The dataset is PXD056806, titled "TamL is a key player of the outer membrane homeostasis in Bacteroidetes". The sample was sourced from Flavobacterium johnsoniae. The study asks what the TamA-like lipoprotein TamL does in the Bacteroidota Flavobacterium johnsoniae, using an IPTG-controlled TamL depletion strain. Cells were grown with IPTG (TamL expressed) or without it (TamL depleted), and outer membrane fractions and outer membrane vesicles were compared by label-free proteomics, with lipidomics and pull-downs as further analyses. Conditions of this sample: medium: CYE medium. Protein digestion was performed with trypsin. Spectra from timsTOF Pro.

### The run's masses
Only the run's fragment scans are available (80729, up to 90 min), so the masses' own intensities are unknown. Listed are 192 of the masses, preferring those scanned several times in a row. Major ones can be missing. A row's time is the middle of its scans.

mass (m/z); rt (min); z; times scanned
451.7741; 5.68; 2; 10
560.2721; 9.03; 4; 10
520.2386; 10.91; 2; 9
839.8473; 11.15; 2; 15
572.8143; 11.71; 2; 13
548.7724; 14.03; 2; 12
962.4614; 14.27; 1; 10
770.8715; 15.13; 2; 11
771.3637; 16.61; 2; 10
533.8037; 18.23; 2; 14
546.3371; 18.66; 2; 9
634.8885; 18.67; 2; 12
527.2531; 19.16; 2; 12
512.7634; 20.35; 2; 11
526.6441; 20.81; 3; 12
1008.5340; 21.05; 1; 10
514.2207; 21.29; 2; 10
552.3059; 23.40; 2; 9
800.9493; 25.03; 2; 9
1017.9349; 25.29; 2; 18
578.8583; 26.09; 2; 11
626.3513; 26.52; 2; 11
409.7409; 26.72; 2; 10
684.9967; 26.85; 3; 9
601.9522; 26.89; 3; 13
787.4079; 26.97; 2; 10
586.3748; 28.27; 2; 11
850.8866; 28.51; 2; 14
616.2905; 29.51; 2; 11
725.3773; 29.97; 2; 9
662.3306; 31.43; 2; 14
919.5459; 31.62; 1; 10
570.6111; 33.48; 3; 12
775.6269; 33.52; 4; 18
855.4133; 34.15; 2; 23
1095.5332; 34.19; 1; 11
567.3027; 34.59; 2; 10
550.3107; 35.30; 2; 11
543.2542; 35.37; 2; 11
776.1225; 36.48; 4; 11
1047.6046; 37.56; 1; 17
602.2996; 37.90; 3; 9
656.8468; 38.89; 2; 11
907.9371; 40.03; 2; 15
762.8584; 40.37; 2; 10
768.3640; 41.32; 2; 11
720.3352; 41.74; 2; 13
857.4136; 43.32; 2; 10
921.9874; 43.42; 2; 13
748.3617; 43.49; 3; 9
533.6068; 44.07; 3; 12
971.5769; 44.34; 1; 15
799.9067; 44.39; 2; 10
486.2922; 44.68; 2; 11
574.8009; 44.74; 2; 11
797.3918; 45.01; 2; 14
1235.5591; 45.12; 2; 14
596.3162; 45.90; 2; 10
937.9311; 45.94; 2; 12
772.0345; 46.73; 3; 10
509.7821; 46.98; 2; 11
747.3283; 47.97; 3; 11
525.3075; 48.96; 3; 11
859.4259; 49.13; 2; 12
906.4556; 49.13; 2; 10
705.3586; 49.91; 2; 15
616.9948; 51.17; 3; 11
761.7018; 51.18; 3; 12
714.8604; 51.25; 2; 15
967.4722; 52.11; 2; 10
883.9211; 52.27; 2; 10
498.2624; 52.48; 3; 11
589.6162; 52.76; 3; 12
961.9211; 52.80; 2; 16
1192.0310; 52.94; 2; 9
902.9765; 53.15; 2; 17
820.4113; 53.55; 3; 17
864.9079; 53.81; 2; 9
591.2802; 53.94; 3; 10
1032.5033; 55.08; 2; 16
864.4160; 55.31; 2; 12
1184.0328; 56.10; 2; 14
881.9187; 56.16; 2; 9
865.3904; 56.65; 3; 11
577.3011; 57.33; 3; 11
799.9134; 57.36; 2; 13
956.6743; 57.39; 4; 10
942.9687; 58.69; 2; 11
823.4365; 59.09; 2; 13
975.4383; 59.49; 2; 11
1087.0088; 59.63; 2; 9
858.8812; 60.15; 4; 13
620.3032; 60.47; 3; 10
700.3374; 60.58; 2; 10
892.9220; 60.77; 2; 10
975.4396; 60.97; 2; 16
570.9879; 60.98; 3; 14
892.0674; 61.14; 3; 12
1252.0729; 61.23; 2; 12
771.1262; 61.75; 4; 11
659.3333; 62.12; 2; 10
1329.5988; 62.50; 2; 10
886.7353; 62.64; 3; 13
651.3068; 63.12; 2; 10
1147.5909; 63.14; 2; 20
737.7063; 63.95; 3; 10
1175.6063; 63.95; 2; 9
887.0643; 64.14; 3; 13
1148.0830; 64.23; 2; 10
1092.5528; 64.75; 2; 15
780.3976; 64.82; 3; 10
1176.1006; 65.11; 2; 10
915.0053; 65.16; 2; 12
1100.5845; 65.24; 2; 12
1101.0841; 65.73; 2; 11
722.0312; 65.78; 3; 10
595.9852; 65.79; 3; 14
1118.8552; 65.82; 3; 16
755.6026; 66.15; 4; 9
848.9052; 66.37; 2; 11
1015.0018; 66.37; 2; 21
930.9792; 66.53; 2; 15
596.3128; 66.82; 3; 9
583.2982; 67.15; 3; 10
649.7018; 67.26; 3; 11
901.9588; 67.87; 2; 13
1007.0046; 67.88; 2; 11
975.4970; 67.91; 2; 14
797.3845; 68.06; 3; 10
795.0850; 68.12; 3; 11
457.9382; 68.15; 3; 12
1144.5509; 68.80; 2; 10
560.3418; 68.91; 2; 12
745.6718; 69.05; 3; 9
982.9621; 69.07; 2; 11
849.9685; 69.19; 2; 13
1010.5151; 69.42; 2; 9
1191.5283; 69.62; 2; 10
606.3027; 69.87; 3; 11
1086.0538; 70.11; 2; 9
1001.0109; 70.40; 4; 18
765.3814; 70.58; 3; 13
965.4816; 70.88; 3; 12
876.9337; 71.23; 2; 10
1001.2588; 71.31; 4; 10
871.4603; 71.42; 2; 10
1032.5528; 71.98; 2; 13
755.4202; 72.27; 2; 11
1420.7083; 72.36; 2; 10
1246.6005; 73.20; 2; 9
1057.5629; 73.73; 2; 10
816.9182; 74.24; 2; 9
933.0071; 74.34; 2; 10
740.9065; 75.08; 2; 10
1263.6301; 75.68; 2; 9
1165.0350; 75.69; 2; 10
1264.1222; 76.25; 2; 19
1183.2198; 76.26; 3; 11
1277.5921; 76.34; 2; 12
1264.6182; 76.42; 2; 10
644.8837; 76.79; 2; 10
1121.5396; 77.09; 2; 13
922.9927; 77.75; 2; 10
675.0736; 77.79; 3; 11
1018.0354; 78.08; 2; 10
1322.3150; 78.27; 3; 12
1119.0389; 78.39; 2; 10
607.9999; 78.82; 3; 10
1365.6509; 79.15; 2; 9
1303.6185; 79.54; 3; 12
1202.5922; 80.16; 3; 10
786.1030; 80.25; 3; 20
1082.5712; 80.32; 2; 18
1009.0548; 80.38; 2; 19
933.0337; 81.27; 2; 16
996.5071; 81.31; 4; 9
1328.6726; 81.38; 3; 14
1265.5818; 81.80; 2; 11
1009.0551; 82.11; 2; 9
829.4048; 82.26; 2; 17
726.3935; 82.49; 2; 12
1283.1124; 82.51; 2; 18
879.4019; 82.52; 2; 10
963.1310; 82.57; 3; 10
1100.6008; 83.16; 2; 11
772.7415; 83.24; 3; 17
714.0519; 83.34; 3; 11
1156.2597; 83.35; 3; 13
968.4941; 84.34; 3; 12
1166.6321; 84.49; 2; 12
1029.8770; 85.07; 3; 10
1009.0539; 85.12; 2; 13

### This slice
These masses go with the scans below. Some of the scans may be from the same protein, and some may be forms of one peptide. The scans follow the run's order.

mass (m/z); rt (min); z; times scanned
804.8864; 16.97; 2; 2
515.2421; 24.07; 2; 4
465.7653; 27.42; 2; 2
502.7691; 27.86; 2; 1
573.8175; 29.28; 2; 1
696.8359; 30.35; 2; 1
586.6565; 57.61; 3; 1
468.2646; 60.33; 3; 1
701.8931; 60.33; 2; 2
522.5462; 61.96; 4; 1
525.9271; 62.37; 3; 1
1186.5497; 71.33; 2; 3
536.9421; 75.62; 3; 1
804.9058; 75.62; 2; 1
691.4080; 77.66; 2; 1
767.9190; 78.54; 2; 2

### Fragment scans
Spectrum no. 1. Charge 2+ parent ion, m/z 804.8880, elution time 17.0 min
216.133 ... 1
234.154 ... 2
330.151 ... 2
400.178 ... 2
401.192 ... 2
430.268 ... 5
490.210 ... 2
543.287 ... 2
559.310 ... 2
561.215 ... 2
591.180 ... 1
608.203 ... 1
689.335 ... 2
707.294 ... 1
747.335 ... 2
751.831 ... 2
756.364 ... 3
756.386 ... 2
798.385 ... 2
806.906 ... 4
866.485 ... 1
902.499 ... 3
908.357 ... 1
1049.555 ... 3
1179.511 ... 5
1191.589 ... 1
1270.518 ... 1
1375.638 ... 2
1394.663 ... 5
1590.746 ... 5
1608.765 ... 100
Matches:
1. VDNAC(+57.02)FSQKEPVSK - 99%
Protein: Tetratricopeptide TPR_2 repeat protein (Fjoh_2787, A5FG56)
Annotated peaks: 430.268 -> y4, 559.310 -> y5, 902.499 -> y8, 1049.555 -> y9, 1394.663 -> y12, 400.178 -> b4, 707.294 -> b6, 1179.511 -> b10, 1375.638 -> b12, 216.133 -> y2-H2O, 1191.589 -> y10-H2O, 689.335 -> y12-NH3^2+, 1608.765 -> p

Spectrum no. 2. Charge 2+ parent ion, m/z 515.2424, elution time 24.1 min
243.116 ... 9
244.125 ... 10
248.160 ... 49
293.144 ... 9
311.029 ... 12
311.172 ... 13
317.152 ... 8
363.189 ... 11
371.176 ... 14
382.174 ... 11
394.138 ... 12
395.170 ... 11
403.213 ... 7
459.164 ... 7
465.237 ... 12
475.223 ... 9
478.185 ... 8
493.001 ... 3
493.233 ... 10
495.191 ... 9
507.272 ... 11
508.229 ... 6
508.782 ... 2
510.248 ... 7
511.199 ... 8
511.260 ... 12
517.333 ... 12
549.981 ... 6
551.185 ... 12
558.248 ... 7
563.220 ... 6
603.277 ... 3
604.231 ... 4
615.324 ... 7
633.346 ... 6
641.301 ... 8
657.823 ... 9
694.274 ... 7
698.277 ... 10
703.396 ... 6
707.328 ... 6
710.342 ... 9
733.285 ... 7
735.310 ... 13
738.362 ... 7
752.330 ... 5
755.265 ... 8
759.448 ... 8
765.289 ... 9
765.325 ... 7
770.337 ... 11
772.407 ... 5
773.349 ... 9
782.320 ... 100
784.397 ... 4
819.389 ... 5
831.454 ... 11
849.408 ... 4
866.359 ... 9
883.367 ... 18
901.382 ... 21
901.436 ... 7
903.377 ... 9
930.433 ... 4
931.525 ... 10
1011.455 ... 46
Matches:
1. KMEMFDTK - 99%
Protein: Hypothetical lipoprotein (Fjoh_0974, A5FLB6)
Annotated peaks: 248.160 -> y2, 363.189 -> y3, 510.248 -> y4, 641.301 -> y5, 770.337 -> y6, 901.382 -> y7, 782.320 -> b6, 883.367 -> b7, 493.233 -> y4-NH3, 752.330 -> y6-H2O, 243.116 -> b2-NH3, 371.176 -> b3-H2O, 765.289 -> b6-NH3, 495.191 -> internal-MFDT

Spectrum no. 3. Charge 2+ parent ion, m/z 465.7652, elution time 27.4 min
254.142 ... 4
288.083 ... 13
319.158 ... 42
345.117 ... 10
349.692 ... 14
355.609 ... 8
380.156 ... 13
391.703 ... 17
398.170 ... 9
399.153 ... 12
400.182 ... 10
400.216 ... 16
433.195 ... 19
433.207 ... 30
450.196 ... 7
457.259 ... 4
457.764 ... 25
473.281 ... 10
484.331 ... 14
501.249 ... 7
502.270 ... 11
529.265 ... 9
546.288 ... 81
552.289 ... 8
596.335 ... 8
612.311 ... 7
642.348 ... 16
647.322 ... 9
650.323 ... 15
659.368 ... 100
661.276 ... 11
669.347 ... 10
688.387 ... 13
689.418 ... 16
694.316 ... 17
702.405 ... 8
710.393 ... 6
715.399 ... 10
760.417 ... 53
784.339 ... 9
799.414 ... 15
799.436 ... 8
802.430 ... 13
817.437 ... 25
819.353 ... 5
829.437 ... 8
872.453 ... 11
Matches:
1. LGTIINDGK - 99%
Protein: Tetratricopeptide TPR_2 repeat protein (Fjoh_2787, A5FG56)
Annotated peaks: 319.158 -> y3, 433.207 -> y4, 546.288 -> y5, 659.368 -> y6, 760.417 -> y7, 817.437 -> y8, 529.265 -> y5-NH3, 642.348 -> y6-NH3, 799.436 -> y8-H2O, 400.216 -> y8-H2O^2+, 457.259 -> p-NH3^2+, 400.182 -> internal-INDG

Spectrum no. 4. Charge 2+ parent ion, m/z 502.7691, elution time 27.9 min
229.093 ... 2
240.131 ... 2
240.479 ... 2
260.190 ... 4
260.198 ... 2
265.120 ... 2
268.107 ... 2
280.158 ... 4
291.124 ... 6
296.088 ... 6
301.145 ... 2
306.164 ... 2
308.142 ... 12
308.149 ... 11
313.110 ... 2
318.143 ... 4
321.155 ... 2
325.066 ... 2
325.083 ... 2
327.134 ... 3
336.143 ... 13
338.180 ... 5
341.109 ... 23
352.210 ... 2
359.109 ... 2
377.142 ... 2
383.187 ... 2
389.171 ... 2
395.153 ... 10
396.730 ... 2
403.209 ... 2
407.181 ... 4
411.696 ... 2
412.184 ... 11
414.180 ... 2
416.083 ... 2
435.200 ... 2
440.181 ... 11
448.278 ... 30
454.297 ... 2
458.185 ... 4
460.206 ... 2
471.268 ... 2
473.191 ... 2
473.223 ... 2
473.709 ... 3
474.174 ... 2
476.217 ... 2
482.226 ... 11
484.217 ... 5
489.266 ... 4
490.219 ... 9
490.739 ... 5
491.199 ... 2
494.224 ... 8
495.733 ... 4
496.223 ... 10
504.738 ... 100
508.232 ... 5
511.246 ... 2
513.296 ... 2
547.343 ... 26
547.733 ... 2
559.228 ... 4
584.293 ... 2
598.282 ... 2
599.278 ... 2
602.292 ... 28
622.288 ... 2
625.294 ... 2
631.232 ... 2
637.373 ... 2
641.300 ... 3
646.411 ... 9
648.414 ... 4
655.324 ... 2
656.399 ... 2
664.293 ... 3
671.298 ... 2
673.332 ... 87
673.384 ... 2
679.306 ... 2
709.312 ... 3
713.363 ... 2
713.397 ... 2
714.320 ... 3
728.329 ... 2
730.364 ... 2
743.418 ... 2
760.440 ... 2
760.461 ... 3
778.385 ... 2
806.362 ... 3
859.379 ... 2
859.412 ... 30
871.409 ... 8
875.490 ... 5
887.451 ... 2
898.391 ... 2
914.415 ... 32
Matches: unassigned

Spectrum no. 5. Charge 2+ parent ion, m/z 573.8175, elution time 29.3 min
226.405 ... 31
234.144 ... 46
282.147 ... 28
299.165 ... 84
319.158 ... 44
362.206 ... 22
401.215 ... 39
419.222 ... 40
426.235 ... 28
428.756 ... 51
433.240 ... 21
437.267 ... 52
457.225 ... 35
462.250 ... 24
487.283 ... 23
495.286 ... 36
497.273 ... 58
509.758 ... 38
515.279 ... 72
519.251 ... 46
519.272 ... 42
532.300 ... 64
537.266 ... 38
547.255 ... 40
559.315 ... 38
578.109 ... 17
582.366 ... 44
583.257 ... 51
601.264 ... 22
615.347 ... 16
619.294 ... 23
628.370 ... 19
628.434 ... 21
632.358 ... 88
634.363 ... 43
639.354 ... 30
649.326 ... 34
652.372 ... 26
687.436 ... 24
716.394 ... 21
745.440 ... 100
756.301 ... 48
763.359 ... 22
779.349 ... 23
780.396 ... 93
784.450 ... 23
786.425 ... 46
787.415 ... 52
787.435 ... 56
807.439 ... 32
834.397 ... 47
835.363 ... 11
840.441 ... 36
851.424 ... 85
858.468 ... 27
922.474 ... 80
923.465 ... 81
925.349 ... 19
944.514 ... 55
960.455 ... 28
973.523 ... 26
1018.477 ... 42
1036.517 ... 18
Matches:
1. SADKIITVGDK - 15%
2. NMALIALGQSK isolated at M+1 - 15%
3. N(+0.98)MALIALGQSK - 10%
4. none of these - 60%
Annotated peaks under the best match: 319.158 -> y3, 519.272 -> y5, 632.358 -> y6, 745.440 -> y7, 437.267 -> y8^2+, 515.279 -> b5, 628.370 -> b6, 428.756 -> y8-NH3^2+, 497.273 -> b5-H2O, 487.283 -> a5

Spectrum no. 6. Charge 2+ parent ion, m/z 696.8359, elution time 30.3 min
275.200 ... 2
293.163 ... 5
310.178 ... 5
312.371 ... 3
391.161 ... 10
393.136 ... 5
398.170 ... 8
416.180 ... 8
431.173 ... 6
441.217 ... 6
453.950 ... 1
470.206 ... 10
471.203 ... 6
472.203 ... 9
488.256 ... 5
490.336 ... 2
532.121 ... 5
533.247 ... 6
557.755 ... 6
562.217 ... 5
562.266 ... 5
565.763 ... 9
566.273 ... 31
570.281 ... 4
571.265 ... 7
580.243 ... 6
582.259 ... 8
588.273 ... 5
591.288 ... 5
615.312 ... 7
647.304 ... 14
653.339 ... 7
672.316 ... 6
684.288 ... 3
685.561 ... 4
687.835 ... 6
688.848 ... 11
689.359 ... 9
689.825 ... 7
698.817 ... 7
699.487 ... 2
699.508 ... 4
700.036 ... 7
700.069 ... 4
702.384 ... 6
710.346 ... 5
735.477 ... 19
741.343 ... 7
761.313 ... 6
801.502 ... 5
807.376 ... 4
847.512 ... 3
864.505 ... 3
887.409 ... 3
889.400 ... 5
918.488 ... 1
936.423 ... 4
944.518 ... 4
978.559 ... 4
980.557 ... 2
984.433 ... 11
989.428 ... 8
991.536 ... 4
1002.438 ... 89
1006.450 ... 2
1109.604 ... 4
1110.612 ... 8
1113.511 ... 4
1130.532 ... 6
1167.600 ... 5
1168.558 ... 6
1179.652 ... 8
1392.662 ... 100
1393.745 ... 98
Matches:
1. VYKDFGNVC(+57.02)YK - 99%
Protein: Tetratricopeptide TPR_2 repeat protein (Fjoh_2787, A5FG56)
Annotated peaks: 310.178 -> y2, 470.206 -> y3, 887.409 -> y7, 1002.438 -> y8, 1130.532 -> y9, 565.763 -> y9^2+, 647.304 -> y10^2+, 653.339 -> b5, 710.346 -> b6, 984.433 -> y8-H2O, 1113.511 -> y9-NH3, 488.256 -> b4-H2O, 807.376 -> b7-NH3, 533.247 -> b9-H2O^2+, 687.835 -> p-H2O^2+, 1392.662 -> p, 431.173 -> internal-GNVC(+57.02)
Probably mixed in: TNAENEFVTIKK, 2+, precursor 697.37. Ions: 416.180 -> b4, 735.477 -> y6, 978.559 -> y8, 1006.450 -> b9

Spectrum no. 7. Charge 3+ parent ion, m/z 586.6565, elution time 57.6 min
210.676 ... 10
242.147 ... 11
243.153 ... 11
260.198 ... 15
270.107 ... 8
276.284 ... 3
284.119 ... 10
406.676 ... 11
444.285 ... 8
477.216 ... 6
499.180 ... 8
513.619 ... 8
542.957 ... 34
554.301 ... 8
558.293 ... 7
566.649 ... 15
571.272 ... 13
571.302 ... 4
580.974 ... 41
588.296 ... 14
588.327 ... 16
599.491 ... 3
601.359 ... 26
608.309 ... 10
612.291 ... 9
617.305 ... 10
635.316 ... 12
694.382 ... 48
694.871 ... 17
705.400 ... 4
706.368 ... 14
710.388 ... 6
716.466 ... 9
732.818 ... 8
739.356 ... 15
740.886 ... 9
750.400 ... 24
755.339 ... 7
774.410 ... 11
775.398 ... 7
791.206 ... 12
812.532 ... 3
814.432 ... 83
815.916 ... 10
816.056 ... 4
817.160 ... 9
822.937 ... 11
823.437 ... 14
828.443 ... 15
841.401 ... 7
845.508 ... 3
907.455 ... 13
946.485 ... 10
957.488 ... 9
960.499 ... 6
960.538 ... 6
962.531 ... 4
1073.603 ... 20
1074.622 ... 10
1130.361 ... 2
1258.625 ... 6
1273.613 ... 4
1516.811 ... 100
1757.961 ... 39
Matches:
1. LQEGEKLDETELLIK - 99%
Protein: Tetratricopeptide TPR_2 repeat protein (Fjoh_2787, A5FG56)
Annotated peaks: 260.198 -> y2, 716.466 -> y6, 845.508 -> y7, 960.538 -> y8, 1073.603 -> y9, 601.359 -> y10^2+, 694.382 -> y12^2+, 1516.811 -> y13, 822.937 -> y14^2+, 242.147 -> b2, 750.400 -> y13-NH3^2+, 814.432 -> y14-NH3^2+, 740.886 -> b13-H2O^2+, 580.974 -> p-NH3^3+, 1757.961 -> p, 823.437 -> y14^2+ isotope

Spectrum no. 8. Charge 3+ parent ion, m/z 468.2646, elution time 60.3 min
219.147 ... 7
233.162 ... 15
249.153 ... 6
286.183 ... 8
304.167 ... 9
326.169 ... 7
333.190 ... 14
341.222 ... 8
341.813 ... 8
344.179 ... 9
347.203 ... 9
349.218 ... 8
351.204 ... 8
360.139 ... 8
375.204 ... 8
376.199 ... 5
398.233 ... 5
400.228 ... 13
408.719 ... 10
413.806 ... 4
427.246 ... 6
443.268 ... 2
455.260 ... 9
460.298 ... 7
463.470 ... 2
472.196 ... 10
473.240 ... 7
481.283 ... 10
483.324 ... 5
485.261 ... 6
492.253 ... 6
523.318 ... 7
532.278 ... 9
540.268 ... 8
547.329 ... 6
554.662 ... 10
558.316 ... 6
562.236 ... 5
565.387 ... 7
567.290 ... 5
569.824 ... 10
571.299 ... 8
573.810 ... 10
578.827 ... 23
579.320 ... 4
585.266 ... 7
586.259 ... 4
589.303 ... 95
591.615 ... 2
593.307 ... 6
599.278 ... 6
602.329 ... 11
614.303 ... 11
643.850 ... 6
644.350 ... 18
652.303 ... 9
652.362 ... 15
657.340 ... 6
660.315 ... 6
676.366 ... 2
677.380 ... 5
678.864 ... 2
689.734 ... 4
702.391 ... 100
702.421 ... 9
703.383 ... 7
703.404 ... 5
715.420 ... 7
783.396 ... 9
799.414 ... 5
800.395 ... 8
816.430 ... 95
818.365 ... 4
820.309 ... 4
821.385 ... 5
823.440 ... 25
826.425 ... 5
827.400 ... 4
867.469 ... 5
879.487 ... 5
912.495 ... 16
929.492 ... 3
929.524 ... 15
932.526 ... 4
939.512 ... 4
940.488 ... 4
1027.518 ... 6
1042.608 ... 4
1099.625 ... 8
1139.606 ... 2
Matches:
1. VFGGLINLGDNKR - 99%
Protein: Hypothetical lipoprotein (Fjoh_0823, A5FLQ8)
Annotated peaks: 532.278 -> y4, 589.303 -> y5, 702.391 -> y6, 816.430 -> y7, 408.719 -> y7^2+, 929.524 -> y8, 1042.608 -> y9, 1099.625 -> y10, 578.827 -> y11^2+, 652.362 -> y12^2+, 304.167 -> b3, 286.183 -> y2-NH3, 400.228 -> y3-NH3, 571.299 -> y5-H2O, 799.414 -> y7-NH3, 912.495 -> y8-NH3, 1139.606 -> y11-NH3, 569.824 -> y11-H2O^2+, 643.850 -> y12-NH3^2+, 219.147 -> a2, 341.222 -> internal-LIN, 375.204 -> internal-FGGL

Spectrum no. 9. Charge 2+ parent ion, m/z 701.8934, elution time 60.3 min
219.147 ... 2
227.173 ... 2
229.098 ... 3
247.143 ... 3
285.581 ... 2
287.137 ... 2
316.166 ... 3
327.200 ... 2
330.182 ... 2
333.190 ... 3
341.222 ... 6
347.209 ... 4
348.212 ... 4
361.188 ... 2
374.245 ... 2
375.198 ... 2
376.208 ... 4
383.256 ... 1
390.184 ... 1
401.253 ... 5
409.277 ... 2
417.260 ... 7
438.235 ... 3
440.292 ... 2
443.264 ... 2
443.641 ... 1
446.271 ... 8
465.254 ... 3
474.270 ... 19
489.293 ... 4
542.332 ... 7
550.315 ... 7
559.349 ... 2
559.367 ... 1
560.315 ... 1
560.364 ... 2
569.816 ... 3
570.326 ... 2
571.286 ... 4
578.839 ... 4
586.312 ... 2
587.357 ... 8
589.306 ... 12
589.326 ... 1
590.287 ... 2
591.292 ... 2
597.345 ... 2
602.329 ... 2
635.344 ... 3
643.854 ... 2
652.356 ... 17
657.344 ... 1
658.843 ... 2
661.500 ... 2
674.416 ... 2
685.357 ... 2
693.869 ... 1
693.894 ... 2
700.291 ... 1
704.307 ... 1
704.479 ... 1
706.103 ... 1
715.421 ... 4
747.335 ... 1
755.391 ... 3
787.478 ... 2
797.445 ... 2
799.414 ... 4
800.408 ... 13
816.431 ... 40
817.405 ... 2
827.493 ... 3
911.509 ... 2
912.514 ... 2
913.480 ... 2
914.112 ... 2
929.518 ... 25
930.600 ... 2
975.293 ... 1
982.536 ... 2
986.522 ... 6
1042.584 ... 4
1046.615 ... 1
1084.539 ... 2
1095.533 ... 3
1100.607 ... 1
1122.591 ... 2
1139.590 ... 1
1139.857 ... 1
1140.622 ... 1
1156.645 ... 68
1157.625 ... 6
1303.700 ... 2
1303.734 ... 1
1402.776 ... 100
Same neutral mass as scan 8, in a different charge state and at about the same time. Shared peaks include scan 8's y5, y7, y8, y9 and y12^2+.
Matches:
1. VFGGLINLGDNKR - 99%
Protein: Hypothetical lipoprotein (Fjoh_0823, A5FLQ8)
Annotated peaks: 417.260 -> y3, 589.306 -> y5, 816.431 -> y7, 929.518 -> y8, 465.254 -> y8^2+, 1042.584 -> y9, 550.315 -> y10^2+, 1156.645 -> y11, 1303.700 -> y12, 652.356 -> y12^2+, 247.143 -> b2, 361.188 -> b4, 474.270 -> b5, 587.357 -> b6, 986.522 -> b10, 571.286 -> y5-H2O, 685.357 -> y6-NH3, 799.414 -> y7-NH3, 911.509 -> y8-H2O, 569.816 -> y11-H2O^2+, 643.854 -> y12-NH3^2+, 797.445 -> b8-NH3, 219.147 -> a2, 333.190 -> a4, 1402.776 -> p, 912.514 -> y8-H2O isotope

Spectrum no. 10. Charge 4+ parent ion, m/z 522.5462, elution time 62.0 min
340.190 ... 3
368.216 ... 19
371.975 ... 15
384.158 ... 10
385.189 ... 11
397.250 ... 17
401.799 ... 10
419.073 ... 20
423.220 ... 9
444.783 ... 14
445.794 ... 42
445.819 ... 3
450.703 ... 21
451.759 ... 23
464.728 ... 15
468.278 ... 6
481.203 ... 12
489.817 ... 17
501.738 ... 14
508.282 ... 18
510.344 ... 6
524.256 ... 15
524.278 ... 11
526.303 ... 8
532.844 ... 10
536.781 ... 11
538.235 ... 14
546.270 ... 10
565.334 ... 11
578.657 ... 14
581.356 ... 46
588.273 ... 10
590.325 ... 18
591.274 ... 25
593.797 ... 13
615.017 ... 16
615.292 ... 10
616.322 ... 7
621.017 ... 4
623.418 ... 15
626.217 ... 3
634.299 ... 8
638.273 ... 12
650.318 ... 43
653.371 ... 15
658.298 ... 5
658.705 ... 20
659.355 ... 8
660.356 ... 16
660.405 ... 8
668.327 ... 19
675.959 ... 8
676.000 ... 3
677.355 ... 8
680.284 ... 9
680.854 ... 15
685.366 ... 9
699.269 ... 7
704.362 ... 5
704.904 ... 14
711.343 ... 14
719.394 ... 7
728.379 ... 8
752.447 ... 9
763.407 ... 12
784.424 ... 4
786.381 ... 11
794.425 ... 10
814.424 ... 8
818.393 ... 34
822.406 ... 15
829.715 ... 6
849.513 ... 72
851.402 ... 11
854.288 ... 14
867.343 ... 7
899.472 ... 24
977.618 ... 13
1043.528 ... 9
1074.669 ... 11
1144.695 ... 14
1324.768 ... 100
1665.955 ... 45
Matches:
1. NLGHDILYSPKPEILHLK - 99%
Protein: Glycosyl transferase-like protein (Fjoh_0298, A5FN86)
Annotated peaks: 397.250 -> y3, 510.344 -> y4, 623.418 -> y5, 849.513 -> y7, 977.618 -> y8, 1074.669 -> y9, 581.356 -> y10^2+, 1324.768 -> y11, 1665.955 -> y14, 650.318 -> b6, 763.407 -> b7, 659.355 -> b12-H2O^2+, 468.278 -> internal-KPEI, 565.334 -> internal-PKPEI, 590.325 -> internal-PEILH

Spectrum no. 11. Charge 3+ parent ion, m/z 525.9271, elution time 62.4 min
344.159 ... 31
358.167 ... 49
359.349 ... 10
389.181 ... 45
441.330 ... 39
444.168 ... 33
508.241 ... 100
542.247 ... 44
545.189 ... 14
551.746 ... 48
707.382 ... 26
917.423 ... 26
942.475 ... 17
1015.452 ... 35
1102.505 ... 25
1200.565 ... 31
Matches: no peptide assigned

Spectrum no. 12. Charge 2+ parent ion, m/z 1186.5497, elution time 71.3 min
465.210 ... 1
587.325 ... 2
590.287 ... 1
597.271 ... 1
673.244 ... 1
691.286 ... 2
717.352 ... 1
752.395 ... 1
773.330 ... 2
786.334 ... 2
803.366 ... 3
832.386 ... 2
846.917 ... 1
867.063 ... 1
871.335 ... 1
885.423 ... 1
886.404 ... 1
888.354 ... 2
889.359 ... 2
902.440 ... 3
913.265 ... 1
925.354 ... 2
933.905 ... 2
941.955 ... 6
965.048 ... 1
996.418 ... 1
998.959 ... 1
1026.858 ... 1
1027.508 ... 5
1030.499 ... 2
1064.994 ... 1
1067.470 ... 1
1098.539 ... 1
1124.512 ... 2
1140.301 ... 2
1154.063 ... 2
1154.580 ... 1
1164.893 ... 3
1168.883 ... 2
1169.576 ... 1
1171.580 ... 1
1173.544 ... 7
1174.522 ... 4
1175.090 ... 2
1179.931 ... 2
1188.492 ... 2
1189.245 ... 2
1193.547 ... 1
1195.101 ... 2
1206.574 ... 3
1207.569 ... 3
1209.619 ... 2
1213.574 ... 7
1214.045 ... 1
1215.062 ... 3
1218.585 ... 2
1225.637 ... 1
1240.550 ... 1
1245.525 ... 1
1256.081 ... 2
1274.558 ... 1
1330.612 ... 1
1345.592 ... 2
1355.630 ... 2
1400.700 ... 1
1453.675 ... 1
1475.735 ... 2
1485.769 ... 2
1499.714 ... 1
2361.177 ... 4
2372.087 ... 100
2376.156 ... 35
Matches:
1. LMMDPNADPFAAAPVDENAAPSK - 90%
Protein: Fe-S oxidoreductase-like protein (Fjoh_4583, A5FB45)
Annotated peaks: 587.325 -> y6, 1027.508 -> y10, 1098.539 -> y11, 1169.576 -> y12, 998.959 -> y20^2+, 773.330 -> b7, 888.354 -> b8, 1274.558 -> b12, 1345.592 -> b13, 871.335 -> b8-NH3, 2372.087 -> p, 889.359 -> b8 isotope

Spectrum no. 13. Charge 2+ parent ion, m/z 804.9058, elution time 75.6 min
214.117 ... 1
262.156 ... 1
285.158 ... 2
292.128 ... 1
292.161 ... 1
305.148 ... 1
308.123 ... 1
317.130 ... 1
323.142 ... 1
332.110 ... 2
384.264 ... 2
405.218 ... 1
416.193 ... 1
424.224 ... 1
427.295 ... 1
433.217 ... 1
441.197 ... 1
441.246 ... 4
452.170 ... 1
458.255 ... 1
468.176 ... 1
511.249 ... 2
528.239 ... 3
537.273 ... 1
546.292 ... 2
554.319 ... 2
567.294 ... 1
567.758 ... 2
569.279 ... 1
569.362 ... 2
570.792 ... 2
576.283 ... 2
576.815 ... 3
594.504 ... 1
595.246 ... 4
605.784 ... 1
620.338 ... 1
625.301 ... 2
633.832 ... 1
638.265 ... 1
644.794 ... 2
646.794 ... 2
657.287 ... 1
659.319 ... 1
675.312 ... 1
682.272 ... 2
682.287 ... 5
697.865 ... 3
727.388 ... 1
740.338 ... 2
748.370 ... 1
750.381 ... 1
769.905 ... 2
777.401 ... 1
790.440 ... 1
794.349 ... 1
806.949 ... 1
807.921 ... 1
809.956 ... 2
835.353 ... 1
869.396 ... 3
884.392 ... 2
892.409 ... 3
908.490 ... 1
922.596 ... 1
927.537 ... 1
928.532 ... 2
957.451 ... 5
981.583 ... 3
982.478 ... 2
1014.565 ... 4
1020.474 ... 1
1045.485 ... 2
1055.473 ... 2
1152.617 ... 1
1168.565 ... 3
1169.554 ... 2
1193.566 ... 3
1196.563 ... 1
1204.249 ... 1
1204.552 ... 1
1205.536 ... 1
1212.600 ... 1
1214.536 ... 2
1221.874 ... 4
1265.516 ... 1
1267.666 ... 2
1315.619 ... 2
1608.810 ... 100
Matches:
1. DVQDHSPIYIFFK - 90%
Protein: Hypothetical lipoprotein (Fjoh_3496, A5FE54)
Annotated peaks: 441.246 -> y3, 927.537 -> y7, 1014.565 -> y8, 633.832 -> y10^2+, 697.865 -> y11^2+, 595.246 -> b5, 682.272 -> b6, 892.409 -> b8, 1055.473 -> b9, 528.239 -> b9^2+, 1168.565 -> b10, 1315.619 -> b11, 424.224 -> y3-NH3, 576.283 -> b10-NH3^2+, 1608.810 -> p, 928.532 -> y7 isotope

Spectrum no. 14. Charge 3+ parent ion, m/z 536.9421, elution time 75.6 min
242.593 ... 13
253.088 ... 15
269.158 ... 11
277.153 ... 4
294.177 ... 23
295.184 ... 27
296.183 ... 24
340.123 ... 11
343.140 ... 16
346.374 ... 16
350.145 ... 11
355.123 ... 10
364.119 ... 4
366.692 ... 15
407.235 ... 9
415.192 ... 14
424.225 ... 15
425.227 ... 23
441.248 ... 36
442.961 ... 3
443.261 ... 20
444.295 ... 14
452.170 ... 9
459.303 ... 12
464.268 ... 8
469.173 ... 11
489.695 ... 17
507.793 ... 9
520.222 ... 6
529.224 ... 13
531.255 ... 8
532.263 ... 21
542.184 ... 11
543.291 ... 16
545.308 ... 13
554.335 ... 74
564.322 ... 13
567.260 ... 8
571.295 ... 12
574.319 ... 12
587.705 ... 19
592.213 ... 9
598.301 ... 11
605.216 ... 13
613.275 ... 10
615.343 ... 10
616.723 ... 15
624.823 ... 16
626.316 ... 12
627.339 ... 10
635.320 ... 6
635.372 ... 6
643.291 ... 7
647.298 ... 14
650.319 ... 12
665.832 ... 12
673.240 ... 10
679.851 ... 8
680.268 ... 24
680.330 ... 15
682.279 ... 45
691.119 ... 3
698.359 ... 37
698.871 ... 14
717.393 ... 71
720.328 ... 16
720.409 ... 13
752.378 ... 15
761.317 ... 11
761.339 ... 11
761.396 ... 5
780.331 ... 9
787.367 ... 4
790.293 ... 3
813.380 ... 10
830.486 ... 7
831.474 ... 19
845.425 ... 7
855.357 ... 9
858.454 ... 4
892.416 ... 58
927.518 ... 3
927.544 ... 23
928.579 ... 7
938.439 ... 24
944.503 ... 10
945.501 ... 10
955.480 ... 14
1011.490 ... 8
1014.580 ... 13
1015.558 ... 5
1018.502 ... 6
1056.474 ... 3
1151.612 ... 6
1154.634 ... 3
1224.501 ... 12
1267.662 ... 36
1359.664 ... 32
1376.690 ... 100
Same neutral mass as scan 13, in a different charge state and at about the same time. Recurring here: scan 13's b6, b8, y3, y7 and y8.
Matches:
1. DVQDHSPIYIFFK - 99%
Protein: Hypothetical lipoprotein (Fjoh_3496, A5FE54)
Annotated peaks: 294.177 -> y2, 441.248 -> y3, 554.335 -> y4, 717.393 -> y5, 830.486 -> y6, 927.544 -> y7, 464.268 -> y7^2+, 1014.580 -> y8, 507.793 -> y8^2+, 1151.612 -> y9, 682.279 -> b6, 892.416 -> b8, 277.153 -> y2-NH3, 424.225 -> y3-NH3, 269.158 -> y4-NH3^2+, 407.235 -> y6-NH3^2+, 624.823 -> y10-H2O^2+, 1376.690 -> y11-H2O, 761.317 -> b7-H2O, 531.255 -> p-NH3^3+, 340.123 -> internal-DHS, 571.295 -> internal-YIFF

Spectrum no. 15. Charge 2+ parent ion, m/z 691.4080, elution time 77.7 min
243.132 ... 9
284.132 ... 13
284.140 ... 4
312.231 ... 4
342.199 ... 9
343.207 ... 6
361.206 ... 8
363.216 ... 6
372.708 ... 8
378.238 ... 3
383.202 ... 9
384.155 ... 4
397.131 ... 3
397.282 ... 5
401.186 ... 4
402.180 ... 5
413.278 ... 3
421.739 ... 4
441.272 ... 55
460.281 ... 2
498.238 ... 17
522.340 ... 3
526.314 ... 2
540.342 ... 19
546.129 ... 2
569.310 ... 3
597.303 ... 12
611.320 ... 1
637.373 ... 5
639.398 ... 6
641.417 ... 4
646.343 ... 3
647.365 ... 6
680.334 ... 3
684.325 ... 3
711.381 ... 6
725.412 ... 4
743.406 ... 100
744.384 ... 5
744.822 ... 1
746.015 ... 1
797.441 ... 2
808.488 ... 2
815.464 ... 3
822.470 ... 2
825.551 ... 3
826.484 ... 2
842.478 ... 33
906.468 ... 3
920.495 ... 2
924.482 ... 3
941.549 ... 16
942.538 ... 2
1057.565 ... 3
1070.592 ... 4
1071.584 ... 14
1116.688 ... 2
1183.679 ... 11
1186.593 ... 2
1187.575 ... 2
Matches:
1. VVLEVVPWVDVK - 99%
Protein: Tetratricopeptide TPR_2 repeat protein (Fjoh_2787, A5FG56)
Annotated peaks: 361.206 -> y3, 460.281 -> y4, 646.343 -> y5, 743.406 -> y6, 842.478 -> y7, 421.739 -> y7^2+, 941.549 -> y8, 1070.592 -> y9, 1183.679 -> y10, 312.231 -> b3, 441.272 -> b4, 540.342 -> b5, 639.398 -> b6, 725.412 -> y6-H2O, 413.278 -> a4, 284.140 -> internal-PW, 498.238 -> internal-PWVD, 597.303 -> internal-PWVDV

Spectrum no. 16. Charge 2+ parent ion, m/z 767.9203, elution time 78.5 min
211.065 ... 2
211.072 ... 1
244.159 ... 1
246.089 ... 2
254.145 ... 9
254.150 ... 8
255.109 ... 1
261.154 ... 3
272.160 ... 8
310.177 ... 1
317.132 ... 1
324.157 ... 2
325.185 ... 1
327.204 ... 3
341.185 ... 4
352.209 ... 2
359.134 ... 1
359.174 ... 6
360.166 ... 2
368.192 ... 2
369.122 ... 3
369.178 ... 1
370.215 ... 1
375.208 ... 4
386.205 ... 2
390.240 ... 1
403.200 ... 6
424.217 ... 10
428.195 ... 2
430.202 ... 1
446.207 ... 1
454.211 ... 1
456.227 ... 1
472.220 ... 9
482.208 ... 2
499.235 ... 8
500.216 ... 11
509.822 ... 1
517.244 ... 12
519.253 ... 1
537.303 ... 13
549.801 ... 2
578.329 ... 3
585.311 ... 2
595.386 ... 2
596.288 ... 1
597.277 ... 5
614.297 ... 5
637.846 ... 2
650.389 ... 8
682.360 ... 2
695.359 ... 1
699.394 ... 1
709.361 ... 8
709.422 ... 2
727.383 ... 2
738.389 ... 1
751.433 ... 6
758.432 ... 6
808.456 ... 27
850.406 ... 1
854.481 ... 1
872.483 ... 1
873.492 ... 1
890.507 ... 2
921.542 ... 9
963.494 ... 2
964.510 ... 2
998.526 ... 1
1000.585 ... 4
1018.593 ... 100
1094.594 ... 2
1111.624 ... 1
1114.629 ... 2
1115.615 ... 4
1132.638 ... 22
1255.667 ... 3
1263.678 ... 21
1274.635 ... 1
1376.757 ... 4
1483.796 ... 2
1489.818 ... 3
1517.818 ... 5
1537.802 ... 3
Matches:
1. ASIMNPLGTILYGGK - 99%
Protein: Hypothetical lipoprotein (Fjoh_0823, A5FLQ8)
Annotated peaks: 261.154 -> y3, 424.217 -> y4, 537.303 -> y5, 650.389 -> y6, 751.433 -> y7, 808.456 -> y8, 921.542 -> y9, 1018.593 -> y10, 1132.638 -> y11, 1263.678 -> y12, 1376.757 -> y13, 272.160 -> b3, 403.200 -> b4, 517.244 -> b5, 614.297 -> b6, 727.383 -> b7, 998.526 -> b10, 1111.624 -> b11, 1000.585 -> y10-H2O, 1114.629 -> y11-H2O, 1115.615 -> y11-NH3, 254.150 -> b3-H2O, 499.235 -> b5-H2O, 500.216 -> b5-NH3, 596.288 -> b6-H2O, 597.277 -> b6-NH3, 709.361 -> b7-H2O, 1094.594 -> b11-NH3, 375.208 -> a4, 246.089 -> internal-MN, 325.185 -> internal-NPL, 359.174 -> internal-IMN, 390.240 -> internal-ILY, 446.207 -> internal-SIMN, 456.227 -> internal-IMNP

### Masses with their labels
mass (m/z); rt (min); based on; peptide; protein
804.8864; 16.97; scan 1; VDNAC(+57.02)FSQKEPVSK; Tetratricopeptide TPR_2 repeat protein (A5FG56)
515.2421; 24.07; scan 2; KMEMFDTK; Hypothetical lipoprotein (A5FLB6)
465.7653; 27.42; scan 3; LGTIINDGK; Tetratricopeptide TPR_2 repeat protein (A5FG56)
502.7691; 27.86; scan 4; no label; -
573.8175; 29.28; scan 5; SADKIITVGDK (only a guess); -
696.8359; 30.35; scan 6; VYKDFGNVC(+57.02)YK; Tetratricopeptide TPR_2 repeat protein (A5FG56)
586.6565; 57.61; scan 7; LQEGEKLDETELLIK; Tetratricopeptide TPR_2 repeat protein (A5FG56)
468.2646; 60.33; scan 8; VFGGLINLGDNKR; Hypothetical lipoprotein (A5FLQ8)
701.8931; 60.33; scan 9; VFGGLINLGDNKR; Hypothetical lipoprotein (A5FLQ8)
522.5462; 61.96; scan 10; NLGHDILYSPKPEILHLK; Glycosyl transferase-like protein (A5FN86)
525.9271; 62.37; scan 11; no label; -
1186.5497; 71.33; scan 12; LMMDPNADPFAAAPVDENAAPSK; Fe-S oxidoreductase-like protein (A5FB45)
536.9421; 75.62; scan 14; DVQDHSPIYIFFK; Hypothetical lipoprotein (A5FE54)
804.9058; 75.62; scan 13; DVQDHSPIYIFFK; Hypothetical lipoprotein (A5FE54)
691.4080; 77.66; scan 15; VVLEVVPWVDVK; Tetratricopeptide TPR_2 repeat protein (A5FG56)
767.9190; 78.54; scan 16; ASIMNPLGTILYGGK; Hypothetical lipoprotein (A5FLQ8)

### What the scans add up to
- Scans 1, 3, 6, 7 and 15: 5 peptides of Tetratricopeptide TPR_2 repeat protein (Fjoh_2787, A5FG56). These scans cover residues 128-141, 176-187, 247-257, 289-297 and 323-337 of its 400 residues.
- Scans 8, 9 and 16: 2 peptides of Hypothetical lipoprotein (Fjoh_0823, A5FLQ8). These scans cover residues 433-445 and 505-519 of its 538 residues.